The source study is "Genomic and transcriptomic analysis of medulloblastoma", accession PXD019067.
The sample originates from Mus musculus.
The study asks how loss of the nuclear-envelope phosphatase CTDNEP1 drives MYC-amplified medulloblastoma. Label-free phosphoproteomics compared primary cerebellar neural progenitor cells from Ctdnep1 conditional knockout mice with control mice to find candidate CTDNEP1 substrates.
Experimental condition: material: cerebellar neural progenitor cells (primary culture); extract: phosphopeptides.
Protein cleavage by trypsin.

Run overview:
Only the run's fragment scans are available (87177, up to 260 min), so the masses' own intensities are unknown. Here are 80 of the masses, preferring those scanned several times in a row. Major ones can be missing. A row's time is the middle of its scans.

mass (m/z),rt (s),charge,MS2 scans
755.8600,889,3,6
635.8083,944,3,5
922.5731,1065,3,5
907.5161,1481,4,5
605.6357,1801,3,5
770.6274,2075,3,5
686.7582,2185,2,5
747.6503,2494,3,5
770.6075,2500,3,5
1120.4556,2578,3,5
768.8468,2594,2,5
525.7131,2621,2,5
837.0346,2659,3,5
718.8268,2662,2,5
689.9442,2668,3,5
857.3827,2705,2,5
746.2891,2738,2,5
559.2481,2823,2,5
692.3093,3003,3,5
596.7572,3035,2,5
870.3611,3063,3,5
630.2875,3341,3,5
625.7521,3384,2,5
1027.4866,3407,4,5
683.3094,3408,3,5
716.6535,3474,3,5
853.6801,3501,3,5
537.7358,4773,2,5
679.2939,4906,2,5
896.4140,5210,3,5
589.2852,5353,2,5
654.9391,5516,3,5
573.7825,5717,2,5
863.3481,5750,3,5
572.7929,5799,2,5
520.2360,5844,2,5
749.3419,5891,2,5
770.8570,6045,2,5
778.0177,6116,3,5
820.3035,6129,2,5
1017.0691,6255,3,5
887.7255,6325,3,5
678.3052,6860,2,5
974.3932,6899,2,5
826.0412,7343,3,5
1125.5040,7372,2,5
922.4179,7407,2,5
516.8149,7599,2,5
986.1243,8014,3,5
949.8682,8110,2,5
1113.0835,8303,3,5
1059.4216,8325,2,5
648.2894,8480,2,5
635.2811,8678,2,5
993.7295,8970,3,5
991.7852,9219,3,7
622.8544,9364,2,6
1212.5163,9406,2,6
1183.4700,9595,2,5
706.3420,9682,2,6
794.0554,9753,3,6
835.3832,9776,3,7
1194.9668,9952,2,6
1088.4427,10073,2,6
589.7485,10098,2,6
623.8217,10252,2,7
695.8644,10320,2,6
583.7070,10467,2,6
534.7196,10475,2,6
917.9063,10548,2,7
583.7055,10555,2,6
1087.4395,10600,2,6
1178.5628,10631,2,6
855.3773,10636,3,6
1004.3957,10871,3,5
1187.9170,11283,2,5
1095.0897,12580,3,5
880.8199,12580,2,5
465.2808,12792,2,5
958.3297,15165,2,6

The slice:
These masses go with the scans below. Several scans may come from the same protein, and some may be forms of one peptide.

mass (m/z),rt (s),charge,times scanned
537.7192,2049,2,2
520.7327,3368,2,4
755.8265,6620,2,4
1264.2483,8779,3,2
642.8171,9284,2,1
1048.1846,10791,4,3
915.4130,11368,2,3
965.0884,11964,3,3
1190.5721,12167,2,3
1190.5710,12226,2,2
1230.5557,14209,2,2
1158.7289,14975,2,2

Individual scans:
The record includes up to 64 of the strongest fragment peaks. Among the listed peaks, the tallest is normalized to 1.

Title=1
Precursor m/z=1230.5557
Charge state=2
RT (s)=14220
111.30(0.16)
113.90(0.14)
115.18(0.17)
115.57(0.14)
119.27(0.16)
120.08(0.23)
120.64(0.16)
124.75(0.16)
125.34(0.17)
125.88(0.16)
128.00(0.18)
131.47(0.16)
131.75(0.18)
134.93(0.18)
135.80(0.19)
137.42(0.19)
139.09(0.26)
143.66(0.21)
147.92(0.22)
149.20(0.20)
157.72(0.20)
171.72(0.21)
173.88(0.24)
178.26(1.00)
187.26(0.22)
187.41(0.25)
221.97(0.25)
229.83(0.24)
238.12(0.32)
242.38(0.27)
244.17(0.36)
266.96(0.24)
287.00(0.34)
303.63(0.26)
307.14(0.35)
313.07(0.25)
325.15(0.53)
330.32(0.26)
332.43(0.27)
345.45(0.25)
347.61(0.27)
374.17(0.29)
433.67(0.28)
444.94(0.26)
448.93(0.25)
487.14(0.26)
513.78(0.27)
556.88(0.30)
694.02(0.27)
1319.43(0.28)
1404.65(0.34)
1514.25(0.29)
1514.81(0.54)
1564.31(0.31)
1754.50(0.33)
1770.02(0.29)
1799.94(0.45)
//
Marked peaks: y2 +PK = 244.17, y14 = 1514.81, y17 +PST = 1799.94, b3-98 = 238.12, b4-98 = 325.15, Imm-F = 120.08
Match: S[Phospho]APSS[Phospho]APSTPLSTDAPEFLSIPK, 0.40; or S[Phospho]APS[Phospho]SAPSTPLSTDAPEFLSIPK, 0.15
The fragments leave the site open.

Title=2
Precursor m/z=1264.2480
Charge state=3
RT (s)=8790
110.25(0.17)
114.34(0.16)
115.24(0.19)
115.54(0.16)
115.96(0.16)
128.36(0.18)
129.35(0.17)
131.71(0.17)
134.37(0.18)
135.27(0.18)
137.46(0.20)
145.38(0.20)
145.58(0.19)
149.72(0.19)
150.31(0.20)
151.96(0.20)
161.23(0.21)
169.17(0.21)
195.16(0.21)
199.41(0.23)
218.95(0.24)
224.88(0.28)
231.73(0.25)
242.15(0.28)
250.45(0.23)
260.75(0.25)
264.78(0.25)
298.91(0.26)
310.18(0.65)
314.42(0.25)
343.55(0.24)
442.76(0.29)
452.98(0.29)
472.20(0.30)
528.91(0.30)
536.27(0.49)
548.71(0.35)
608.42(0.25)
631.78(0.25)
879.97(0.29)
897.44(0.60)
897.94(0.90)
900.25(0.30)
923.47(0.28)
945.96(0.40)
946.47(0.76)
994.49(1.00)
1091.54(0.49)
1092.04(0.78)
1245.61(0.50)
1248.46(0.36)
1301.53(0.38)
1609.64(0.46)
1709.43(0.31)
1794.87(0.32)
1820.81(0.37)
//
Marked peaks: y2 +YK = 310.18, y4 +PE = 536.27, y13 = 1245.61, y19^2 = 897.44, y20^2 +P = 945.96, y21^2 +P = 994.49, y23^2 +PP = 1091.54, b17 = 1609.64, b15-98 = 1301.53, y19^2+i = 897.94, y20^2+i = 946.47, y23^2+i = 1092.04
Match: ASGDPGAGGAS[Phospho]PRAS[Phospho]PLPPPPPPPGAEPAGPGSTAAPEYK, 0.40; or AS[Phospho]GDPGAGGAS[Phospho]PRASPLPPPPPPPGAEPAGPGSTAAPEYK, 0.10; or AS[Phospho]GDPGAGGASPRAS[Phospho]PLPPPPPPPGAEPAGPGSTAAPEYK, 0.10
The fragments leave the site open.

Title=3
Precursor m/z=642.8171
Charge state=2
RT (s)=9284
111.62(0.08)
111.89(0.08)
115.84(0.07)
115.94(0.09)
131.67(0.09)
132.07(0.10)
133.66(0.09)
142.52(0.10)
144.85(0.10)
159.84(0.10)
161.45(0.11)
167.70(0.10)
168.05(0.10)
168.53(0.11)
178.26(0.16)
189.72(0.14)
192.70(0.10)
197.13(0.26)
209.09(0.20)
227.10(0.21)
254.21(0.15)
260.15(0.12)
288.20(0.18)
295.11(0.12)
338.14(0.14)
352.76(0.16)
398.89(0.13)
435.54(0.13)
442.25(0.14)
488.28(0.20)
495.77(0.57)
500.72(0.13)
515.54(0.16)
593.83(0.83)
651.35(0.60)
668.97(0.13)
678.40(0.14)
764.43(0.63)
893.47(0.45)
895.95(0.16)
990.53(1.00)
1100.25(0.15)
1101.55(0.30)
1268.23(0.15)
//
Marked peaks: y2 +LR = 288.20, y4 +AE = 488.28, y5 +Y = 651.35, y6 +L = 764.43, y7 +E = 893.47, y8 +P = 990.53, y8^2 = 495.77, b2 +LT[Phospho] = 295.11, b2-98 = 197.13, p-98^2 = 593.83, PE-18 internal = 209.09, PE internal = 227.10
Match: LT[Phospho]PELYAELR, 0.99

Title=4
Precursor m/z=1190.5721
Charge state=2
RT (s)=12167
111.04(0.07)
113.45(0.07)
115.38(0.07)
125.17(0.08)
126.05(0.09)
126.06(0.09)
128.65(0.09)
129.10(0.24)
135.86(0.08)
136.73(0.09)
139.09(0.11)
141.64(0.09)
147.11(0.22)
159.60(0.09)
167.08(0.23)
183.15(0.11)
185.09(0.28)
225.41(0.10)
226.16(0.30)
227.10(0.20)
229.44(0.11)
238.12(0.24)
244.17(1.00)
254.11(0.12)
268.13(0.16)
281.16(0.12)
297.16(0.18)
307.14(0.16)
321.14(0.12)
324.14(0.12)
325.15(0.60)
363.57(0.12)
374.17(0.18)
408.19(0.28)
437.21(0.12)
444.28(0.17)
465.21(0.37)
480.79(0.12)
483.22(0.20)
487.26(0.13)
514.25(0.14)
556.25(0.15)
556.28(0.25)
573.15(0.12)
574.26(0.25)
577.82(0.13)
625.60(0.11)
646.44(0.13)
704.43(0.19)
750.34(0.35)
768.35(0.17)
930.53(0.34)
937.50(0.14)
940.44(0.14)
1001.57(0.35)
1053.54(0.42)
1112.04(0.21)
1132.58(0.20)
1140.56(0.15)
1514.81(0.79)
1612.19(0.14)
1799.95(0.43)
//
Marked peaks: y1 +K = 147.11, y2 +P = 244.17, y4 +SI = 444.28, y6 +FL = 704.43, y8 +PE = 930.53, y9 +A = 1001.57, y14 = 1514.81, y17 +PST = 1799.95, y1-18 = 129.10, y2-18 = 226.16, b3-98 = 238.12, b4-98 = 325.15, b6-98 = 483.22, b9-98 = 768.35, PEF internal = 374.17, PEFL internal = 487.26, PLSTD internal = 514.25
Match: S[Phospho]APSSAPSTPLSTDAPEFLSIPK, 0.70; or SAPS[Phospho]SAPSTPLSTDAPEFLSIPK, 0.15
The fragments leave the site open.

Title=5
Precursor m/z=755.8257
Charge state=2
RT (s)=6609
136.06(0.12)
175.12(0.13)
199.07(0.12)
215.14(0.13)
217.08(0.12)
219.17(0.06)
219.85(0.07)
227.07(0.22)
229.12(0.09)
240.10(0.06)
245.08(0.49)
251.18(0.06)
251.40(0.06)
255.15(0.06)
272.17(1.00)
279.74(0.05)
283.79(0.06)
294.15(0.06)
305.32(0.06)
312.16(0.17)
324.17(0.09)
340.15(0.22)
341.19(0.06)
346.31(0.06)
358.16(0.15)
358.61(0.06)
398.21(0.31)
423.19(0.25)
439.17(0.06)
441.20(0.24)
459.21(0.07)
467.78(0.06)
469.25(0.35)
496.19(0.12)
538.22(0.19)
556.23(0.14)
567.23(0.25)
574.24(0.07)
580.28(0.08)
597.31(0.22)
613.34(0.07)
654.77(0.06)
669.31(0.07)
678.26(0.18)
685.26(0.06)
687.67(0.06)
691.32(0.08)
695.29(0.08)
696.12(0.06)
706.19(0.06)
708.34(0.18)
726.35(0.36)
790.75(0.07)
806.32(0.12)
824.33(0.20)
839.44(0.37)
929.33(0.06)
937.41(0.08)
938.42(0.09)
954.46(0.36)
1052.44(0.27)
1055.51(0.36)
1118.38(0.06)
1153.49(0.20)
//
Marked peaks: y1 +R = 175.12, y2 +P = 272.17, y3 +S[Phospho] = 439.17, y4 +G = 496.19, y5 +A = 567.23, y6 +Q = 695.29, y7 +E = 824.33, y8 +L = 937.41, y9 +D = 1052.44, y10 +T = 1153.49, b2 +ED = 245.08, b3 +L = 358.16, b4 +T = 459.21, b5 +D = 574.24, y2-17 = 255.15, y3-98 = 341.19, y4-98 = 398.21, y5-98 = 469.25, y6-98 = 597.31, y6-17 = 678.26, y7-98 = 726.35, y7-18 = 806.32, y8-98 = 839.44, y9-98 = 954.46, y10-98 = 1055.51, b2-18 = 227.07, b3-18 = 340.15, b4-18 = 441.20, b5-18 = 556.23, b6-18 = 669.31, a2 = 217.08, LT internal = 215.14, DL internal = 229.12, y8+i = 938.42
Match: EDLTDLEQAGS[Phospho]PR, 0.99

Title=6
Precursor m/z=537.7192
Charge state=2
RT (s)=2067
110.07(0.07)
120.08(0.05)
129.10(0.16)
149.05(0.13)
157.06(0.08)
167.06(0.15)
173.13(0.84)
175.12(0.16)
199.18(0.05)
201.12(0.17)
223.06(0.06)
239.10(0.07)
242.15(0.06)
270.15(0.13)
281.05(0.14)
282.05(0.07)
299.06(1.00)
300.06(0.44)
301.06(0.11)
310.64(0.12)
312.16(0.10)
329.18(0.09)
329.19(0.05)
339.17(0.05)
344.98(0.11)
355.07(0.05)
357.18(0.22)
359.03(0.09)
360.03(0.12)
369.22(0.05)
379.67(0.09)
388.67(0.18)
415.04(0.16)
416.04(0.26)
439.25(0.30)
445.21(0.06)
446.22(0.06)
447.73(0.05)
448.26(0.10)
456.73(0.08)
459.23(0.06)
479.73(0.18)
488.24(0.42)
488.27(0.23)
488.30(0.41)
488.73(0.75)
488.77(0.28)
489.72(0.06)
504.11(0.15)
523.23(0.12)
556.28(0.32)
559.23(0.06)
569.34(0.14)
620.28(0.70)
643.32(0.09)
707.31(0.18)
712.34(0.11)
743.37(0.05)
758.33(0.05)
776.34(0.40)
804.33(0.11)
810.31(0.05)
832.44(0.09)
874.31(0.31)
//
Marked peaks: y1 +R = 175.12, y4 +SM[Oxidation]N = 523.23, y5 +P = 620.28, y5^2 = 310.64, y6 +S = 707.31, y7 +S[Phospho] = 874.31, b2 +SI = 201.12, y4-64 = 459.23, y5-64 = 556.28, y6-64 = 643.32, y7-98 = 776.34, y7-64 = 810.31, y7-98^2 = 388.67, y8-98^2 = 445.21, b3-98 = 270.15, b4-98 = 357.18, a2 = 173.13, p-98^2 = 488.73
Match: SIS[Phospho]SPSM[Oxidation]NR, 0.95

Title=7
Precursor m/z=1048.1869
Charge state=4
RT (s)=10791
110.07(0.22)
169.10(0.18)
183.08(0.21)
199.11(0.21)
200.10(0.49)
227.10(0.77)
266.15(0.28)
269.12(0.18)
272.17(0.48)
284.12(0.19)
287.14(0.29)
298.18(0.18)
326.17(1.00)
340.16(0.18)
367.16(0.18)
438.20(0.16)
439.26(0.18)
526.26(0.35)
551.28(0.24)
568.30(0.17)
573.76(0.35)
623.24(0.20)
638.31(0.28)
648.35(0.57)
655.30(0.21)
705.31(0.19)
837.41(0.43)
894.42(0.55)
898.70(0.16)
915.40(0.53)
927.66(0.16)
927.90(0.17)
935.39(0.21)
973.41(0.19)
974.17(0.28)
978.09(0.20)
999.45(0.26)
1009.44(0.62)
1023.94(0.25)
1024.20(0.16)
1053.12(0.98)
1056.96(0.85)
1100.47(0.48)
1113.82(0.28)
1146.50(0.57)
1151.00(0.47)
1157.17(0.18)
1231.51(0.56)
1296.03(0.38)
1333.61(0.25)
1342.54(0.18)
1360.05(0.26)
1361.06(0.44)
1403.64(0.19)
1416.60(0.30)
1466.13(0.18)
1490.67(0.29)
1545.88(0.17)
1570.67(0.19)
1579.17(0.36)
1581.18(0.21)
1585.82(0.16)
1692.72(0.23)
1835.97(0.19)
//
Marked peaks: y2 +PR = 272.17, y5 +YVN = 648.35, y7 +MD = 894.42, y8 +D = 1009.44, y9 +H = 1146.50, y9^2 = 573.76, y12 +ASV = 1403.64, y13 +S = 1490.67, y15 +SD = 1692.72, y16^2 +H = 915.40, y19^2 +PAD = 1056.96, y20^2 +S = 1100.47, y21^2 +T = 1151.00, y24^2 +EEC[Carbamidomethyl] = 1360.05, y25^2 +L = 1416.60, y26^2 +V = 1466.13, y28^2 +PE = 1579.17, y28^3 = 1053.12, b2 +AQ = 200.10, b3 +S = 287.14, y28-17^2 = 1570.67, b2-17 = 183.08, b3-18 = 269.12, b4-18 = 340.16, b6-98 = 526.26, b7-98 = 655.30, b9-98 = 935.39, PA internal = 169.10, PE-28 internal = 199.11, PE internal = 227.10, PAD internal = 284.12, PEV internal = 326.17, IPEV internal = 439.26, PEVLE internal = 568.30, PADHSD internal = 623.24, Imm-H = 110.07
Match: AQSAS[Phospho]VES[Phospho]IPEVLEEC[Carbamidomethyl]TSPADHSDSASVHDMDYVNPR, 0.85; or AQS[Phospho]ASVES[Phospho]IPEVLEEC[Carbamidomethyl]TSPADHSDSASVHDMDYVNPR, 0.10
The fragments leave the site open.

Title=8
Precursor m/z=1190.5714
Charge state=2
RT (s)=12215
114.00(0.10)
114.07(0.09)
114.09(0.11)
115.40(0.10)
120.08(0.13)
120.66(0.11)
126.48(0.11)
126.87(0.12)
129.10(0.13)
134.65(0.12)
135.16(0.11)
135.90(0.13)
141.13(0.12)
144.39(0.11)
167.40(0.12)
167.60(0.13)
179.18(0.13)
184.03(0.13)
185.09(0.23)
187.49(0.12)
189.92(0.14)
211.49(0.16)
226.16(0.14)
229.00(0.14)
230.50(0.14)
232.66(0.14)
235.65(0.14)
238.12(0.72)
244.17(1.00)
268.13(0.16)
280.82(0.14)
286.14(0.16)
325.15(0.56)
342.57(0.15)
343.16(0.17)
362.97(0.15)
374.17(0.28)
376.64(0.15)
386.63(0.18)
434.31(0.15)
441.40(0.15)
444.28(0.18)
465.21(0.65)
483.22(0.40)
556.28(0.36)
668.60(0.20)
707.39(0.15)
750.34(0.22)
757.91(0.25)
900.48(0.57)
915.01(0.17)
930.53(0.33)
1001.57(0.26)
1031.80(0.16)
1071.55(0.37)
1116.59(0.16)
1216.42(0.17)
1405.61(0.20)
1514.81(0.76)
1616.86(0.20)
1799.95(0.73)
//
Marked peaks: y2 +PK = 244.17, y4 +SI = 444.28, y8 = 930.53, y9 +A = 1001.57, y10 +D = 1116.59, y14 = 1514.81, y14^2 = 757.91, y17 +PST = 1799.95, y17^2 = 900.48, y21^2 = 1071.55, y1-18 = 129.10, y2-18 = 226.16, b3-98 = 238.12, b4-98 = 325.15, b6-98 = 483.22, PS internal = 185.09, PST-18 internal = 268.13, PST internal = 286.14, APSS internal = 343.16, PEF internal = 374.17, Imm-F = 120.08
Match: S[Phospho]APSSAPSTPLSTDAPEFLSIPK, 0.85

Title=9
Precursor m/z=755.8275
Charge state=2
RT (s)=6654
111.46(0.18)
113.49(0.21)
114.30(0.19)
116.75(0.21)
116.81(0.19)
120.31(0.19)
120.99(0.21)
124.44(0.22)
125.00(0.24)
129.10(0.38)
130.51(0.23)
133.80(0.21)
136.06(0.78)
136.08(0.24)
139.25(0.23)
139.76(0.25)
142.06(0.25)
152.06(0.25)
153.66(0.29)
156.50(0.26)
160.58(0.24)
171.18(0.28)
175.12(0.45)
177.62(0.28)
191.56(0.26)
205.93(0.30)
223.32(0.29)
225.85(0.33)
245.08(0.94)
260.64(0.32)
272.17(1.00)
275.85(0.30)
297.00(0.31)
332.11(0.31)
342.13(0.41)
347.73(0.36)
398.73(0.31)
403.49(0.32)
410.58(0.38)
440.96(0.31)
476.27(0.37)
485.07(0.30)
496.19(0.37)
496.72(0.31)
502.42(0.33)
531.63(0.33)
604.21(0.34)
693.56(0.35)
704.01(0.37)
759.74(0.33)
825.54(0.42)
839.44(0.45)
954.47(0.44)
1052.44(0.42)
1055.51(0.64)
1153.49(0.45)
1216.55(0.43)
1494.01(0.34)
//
The same precursor as scan 5. The peaks in common include that scan's b2, y1, y2, y4, y9 and y10.
Marked peaks: y1 +R = 175.12, y2 +P = 272.17, y4 +GS[Phospho] = 496.19, y9 = 1052.44, y10 +T = 1153.49, b2 +ED = 245.08, y8-98 = 839.44, y9-98 = 954.47, y10-98 = 1055.51
Match: EDLTDLEQAGS[Phospho]PR, 0.99

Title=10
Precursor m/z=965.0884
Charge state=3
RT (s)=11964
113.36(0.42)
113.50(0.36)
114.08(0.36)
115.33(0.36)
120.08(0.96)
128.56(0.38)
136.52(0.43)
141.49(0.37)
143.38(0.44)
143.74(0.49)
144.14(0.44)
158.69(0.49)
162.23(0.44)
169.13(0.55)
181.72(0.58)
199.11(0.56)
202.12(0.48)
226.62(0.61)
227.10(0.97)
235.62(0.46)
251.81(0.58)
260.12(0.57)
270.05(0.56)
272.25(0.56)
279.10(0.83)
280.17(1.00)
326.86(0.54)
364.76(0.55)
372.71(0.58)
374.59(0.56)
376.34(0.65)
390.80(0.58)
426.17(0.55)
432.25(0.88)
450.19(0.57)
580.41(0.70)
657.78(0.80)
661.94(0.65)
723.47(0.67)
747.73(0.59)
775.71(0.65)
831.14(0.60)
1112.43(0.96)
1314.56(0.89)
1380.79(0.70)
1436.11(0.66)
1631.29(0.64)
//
Marked peaks: y4 = 432.25, y12 = 1314.56, y12^2 = 657.78, b2 +YD = 279.10, b3 +F = 426.17, b8 = 1112.43, Imm-F = 120.08
Match: YDFWDQQEPVTVAPEVDTSSS[Phospho]PTSK, 0.25; or YDFWDQQEPVTVAPEVDTS[Phospho]SSPTSK, 0.15; or YDFWDQQEPVTVAPEVDT[Phospho]SSSPTSK, 0.10; or YDFWDQQEPVTVAPEVDTSS[Phospho]SPTSK, 0.10
The fragments leave the site open.

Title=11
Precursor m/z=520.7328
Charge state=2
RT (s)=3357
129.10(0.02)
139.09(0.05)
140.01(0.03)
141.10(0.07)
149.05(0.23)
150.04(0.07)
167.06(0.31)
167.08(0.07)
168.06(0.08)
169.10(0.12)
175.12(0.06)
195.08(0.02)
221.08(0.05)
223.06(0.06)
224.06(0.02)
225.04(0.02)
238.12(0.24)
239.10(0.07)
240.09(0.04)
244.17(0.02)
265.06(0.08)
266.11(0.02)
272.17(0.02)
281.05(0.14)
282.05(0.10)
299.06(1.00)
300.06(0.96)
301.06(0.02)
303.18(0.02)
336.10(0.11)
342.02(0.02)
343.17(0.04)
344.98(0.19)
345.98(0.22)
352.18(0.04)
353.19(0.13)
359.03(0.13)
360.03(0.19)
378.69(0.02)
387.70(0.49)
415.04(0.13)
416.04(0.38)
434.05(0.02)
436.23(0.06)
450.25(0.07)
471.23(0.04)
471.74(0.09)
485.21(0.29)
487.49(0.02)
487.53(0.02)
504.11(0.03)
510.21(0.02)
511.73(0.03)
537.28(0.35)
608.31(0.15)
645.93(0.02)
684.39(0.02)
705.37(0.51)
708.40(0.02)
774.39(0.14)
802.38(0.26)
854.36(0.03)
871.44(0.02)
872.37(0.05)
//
Marked peaks: y1 +R = 175.12, y2 +Q = 303.18, y3 +F = 450.25, y4 +S = 537.28, y5 +A = 608.31, y6 +P = 705.37, y6^2 = 353.19, y7 +S[Phospho] = 872.37, y8^2 +P = 485.21, b2 +AP = 169.10, b3 +S[Phospho] = 336.10, y7-98 = 774.39, y7-18 = 854.36, y7-98^2 = 387.70, y8-98 = 871.44, y8-98^2 = 436.23, b3-98 = 238.12, a2 = 141.10, p-98^2 = 471.74, p-18^2 = 511.73
Match: APS[Phospho]PASFQR, 0.99

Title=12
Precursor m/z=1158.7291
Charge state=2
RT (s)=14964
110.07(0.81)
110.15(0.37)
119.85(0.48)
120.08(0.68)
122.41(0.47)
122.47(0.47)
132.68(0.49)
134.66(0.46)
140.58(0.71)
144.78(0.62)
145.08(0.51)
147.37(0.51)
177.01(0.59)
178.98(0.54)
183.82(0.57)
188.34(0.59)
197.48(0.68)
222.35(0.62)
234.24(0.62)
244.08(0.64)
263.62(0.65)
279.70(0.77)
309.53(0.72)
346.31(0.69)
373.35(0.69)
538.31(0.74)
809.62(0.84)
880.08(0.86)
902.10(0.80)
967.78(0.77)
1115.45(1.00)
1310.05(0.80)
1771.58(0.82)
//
Marked peaks: no ion series assigned
Match: no reliable match

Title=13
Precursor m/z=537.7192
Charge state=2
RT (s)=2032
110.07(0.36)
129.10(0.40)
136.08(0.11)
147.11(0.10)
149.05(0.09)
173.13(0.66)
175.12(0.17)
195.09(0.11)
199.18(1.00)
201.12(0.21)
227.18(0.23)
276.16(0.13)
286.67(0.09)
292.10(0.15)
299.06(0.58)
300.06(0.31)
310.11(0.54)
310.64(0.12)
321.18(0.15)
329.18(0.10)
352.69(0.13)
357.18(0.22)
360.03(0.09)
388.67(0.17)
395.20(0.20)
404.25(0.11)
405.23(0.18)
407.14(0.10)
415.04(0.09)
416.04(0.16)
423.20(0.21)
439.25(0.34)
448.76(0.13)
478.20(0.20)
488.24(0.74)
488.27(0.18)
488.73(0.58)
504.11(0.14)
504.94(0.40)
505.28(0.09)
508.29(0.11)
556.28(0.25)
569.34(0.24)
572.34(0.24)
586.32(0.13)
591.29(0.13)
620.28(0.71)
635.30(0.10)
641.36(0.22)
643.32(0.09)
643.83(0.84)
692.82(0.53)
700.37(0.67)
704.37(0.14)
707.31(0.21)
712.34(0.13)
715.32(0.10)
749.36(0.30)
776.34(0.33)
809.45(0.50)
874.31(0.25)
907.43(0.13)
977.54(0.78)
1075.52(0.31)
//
The same precursor as scan 6. Recurring here: scan 6's b2, y1, y5, y5^2, y6 and y7.
Marked peaks: y1 +R = 175.12, y5 = 620.28, y5^2 = 310.64, y6 +S = 707.31, y7 +S[Phospho] = 874.31, b2 +SI = 201.12, y5-64 = 556.28, y6-64 = 643.32, y7-98 = 776.34, y7-98^2 = 388.67, b4-98 = 357.18, a2 = 173.13, p-98^2 = 488.73
Match: SIS[Phospho]SPSM[Oxidation]NR, 0.90; or SISS[Phospho]PSM[Oxidation]NR, 0.10
The fragments leave the site open.

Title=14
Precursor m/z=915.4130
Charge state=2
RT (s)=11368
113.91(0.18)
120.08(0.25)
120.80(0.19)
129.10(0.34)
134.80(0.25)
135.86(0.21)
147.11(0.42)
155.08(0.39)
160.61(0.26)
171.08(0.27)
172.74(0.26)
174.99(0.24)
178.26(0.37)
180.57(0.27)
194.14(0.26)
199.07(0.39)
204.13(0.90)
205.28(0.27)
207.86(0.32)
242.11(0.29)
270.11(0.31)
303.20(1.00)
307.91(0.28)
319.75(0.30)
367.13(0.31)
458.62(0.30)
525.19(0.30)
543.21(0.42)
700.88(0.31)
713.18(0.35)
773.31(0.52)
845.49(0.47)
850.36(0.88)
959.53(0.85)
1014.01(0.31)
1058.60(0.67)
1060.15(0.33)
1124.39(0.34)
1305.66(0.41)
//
Marked peaks: y1 +K = 147.11, y2 +G = 204.13, y3 +V = 303.20, y8 = 845.49, y9 +N = 959.53, y10 +V = 1058.60, y1-18 = 129.10, b3-98 = 242.11, b6-98 = 543.21, b8-98 = 773.31
Match: S[Phospho]ATDADMVNSGWLVVGK, 0.85; or SAT[Phospho]DADMVNSGWLVVGK, 0.10
The fragments leave the site open.

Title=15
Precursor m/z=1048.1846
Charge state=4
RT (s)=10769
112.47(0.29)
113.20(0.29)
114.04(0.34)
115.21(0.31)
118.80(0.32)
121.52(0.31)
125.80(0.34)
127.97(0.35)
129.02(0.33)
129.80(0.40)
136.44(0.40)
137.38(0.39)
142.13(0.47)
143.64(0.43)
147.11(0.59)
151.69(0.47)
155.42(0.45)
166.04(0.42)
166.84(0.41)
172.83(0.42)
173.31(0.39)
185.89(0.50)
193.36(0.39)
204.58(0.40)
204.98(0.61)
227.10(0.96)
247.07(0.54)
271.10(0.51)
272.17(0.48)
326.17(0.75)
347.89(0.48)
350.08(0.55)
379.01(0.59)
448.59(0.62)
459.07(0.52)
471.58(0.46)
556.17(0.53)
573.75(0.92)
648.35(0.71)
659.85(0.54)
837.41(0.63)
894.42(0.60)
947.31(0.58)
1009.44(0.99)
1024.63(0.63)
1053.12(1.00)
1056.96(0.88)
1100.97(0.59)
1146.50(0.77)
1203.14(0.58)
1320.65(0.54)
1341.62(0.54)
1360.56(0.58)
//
Marked peaks: y2 +PR = 272.17, y5 +YVN = 648.35, y7 +MD = 894.42, y8 +D = 1009.44, y9 +H = 1146.50, y9^2 = 573.75, y19^2 = 1056.96, b3-17 = 350.08, PEV internal = 326.17
Match: AQS[Phospho]ASVESIPEVLEEC[Carbamidomethyl]TS[Phospho]PADHSDSASVHDMDYVNPR, 0.15; or AQSASVES[Phospho]IPEVLEEC[Carbamidomethyl]TS[Phospho]PADHSDSASVHDMDYVNPR, 0.10; or AQSAS[Phospho]VESIPEVLEEC[Carbamidomethyl]TS[Phospho]PADHSDSASVHDMDYVNPR, 0.10; or AQS[Phospho]ASVES[Phospho]IPEVLEEC[Carbamidomethyl]TSPADHSDSASVHDMDYVNPR, 0.10
The fragments leave the site open.

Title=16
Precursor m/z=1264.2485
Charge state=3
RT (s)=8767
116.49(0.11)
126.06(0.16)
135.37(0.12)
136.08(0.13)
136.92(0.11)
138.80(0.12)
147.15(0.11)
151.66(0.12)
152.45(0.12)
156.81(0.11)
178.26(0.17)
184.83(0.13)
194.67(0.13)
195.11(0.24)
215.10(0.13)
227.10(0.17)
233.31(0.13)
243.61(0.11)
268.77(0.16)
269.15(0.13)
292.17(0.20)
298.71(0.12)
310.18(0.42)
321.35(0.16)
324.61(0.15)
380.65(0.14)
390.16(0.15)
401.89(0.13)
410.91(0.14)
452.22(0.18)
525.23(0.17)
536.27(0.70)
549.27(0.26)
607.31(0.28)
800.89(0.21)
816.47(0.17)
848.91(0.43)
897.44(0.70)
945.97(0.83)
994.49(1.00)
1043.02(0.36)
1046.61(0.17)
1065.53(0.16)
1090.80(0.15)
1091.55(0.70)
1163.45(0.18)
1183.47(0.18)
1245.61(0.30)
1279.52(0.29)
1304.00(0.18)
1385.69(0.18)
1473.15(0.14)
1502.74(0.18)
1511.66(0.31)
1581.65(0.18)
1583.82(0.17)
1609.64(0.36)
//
Marked peaks: y2 +YK = 310.18, y4 +PE = 536.27, y5 +A = 607.31, y13 = 1245.61, y18^2 = 848.91, y19^2 +P = 897.44, y20^2 +P = 945.97, y21^2 +P = 994.49, y22^2 +P = 1043.02, y23^2 +P = 1091.55, b17 = 1609.64, y2-18 = 292.17, b17-98 = 1511.66, a17 = 1581.65, PP internal = 195.11, EP internal = 227.10, PEY internal = 390.16, PPGAE internal = 452.22, PPPGAE internal = 549.27, Imm-Y = 136.08
Match: ASGDPGAGGAS[Phospho]PRAS[Phospho]PLPPPPPPPGAEPAGPGSTAAPEYK, 0.60; or AS[Phospho]GDPGAGGASPRAS[Phospho]PLPPPPPPPGAEPAGPGSTAAPEYK, 0.20; or AS[Phospho]GDPGAGGAS[Phospho]PRASPLPPPPPPPGAEPAGPGSTAAPEYK, 0.10
The fragments leave the site open.

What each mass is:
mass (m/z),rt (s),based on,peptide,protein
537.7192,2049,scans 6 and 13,SIS[Phospho]SPSM[Oxidation]NR,Kif13b
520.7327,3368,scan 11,APS[Phospho]PASFQR,Arid1b
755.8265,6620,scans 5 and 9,EDLTDLEQAGS[Phospho]PR,Gbf1
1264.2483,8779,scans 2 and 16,ASGDPGAGGAS[Phospho]PRAS[Phospho]PLPPPPPPPGAEPAGPGSTAAPEYK (site uncertain),Rbm15b
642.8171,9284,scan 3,LT[Phospho]PELYAELR,Ckb
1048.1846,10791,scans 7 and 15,AQSAS[Phospho]VES[Phospho]IPEVLEEC[Carbamidomethyl]TSPADHSDSASVHDMDYVNPR (site uncertain),Gbf1
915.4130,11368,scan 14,S[Phospho]ATDADMVNSGWLVVGK (site uncertain),Gbf1
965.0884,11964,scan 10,YDFWDQQEPVTVAPEVDTSSS[Phospho]PTSK (only a guess),"Kif13b, if the peptide is right"
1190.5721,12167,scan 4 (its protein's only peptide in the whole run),S[Phospho]APSSAPSTPLSTDAPEFLSIPK (site uncertain),Pitpnc1 (rests on one peptide)
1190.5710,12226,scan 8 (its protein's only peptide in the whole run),S[Phospho]APSSAPSTPLSTDAPEFLSIPK,Pitpnc1 (rests on one peptide)
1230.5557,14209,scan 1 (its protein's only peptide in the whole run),S[Phospho]APSS[Phospho]APSTPLSTDAPEFLSIPK (only a guess),"Pitpnc1, if the peptide is right (rests on one peptide)"
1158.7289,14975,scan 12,unlabelled,-

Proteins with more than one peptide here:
- Scans 5, 7, 9 and 14: 3 peptides of Golgi-specific brefeldin A-resistance guanine nucleotide exchange factor 1 (Gbf1, Q6DFZ1). These scans cover residues 304-316, 345-381 and 1335-1351 of its 1861 residues. Scan 15 may belong here too.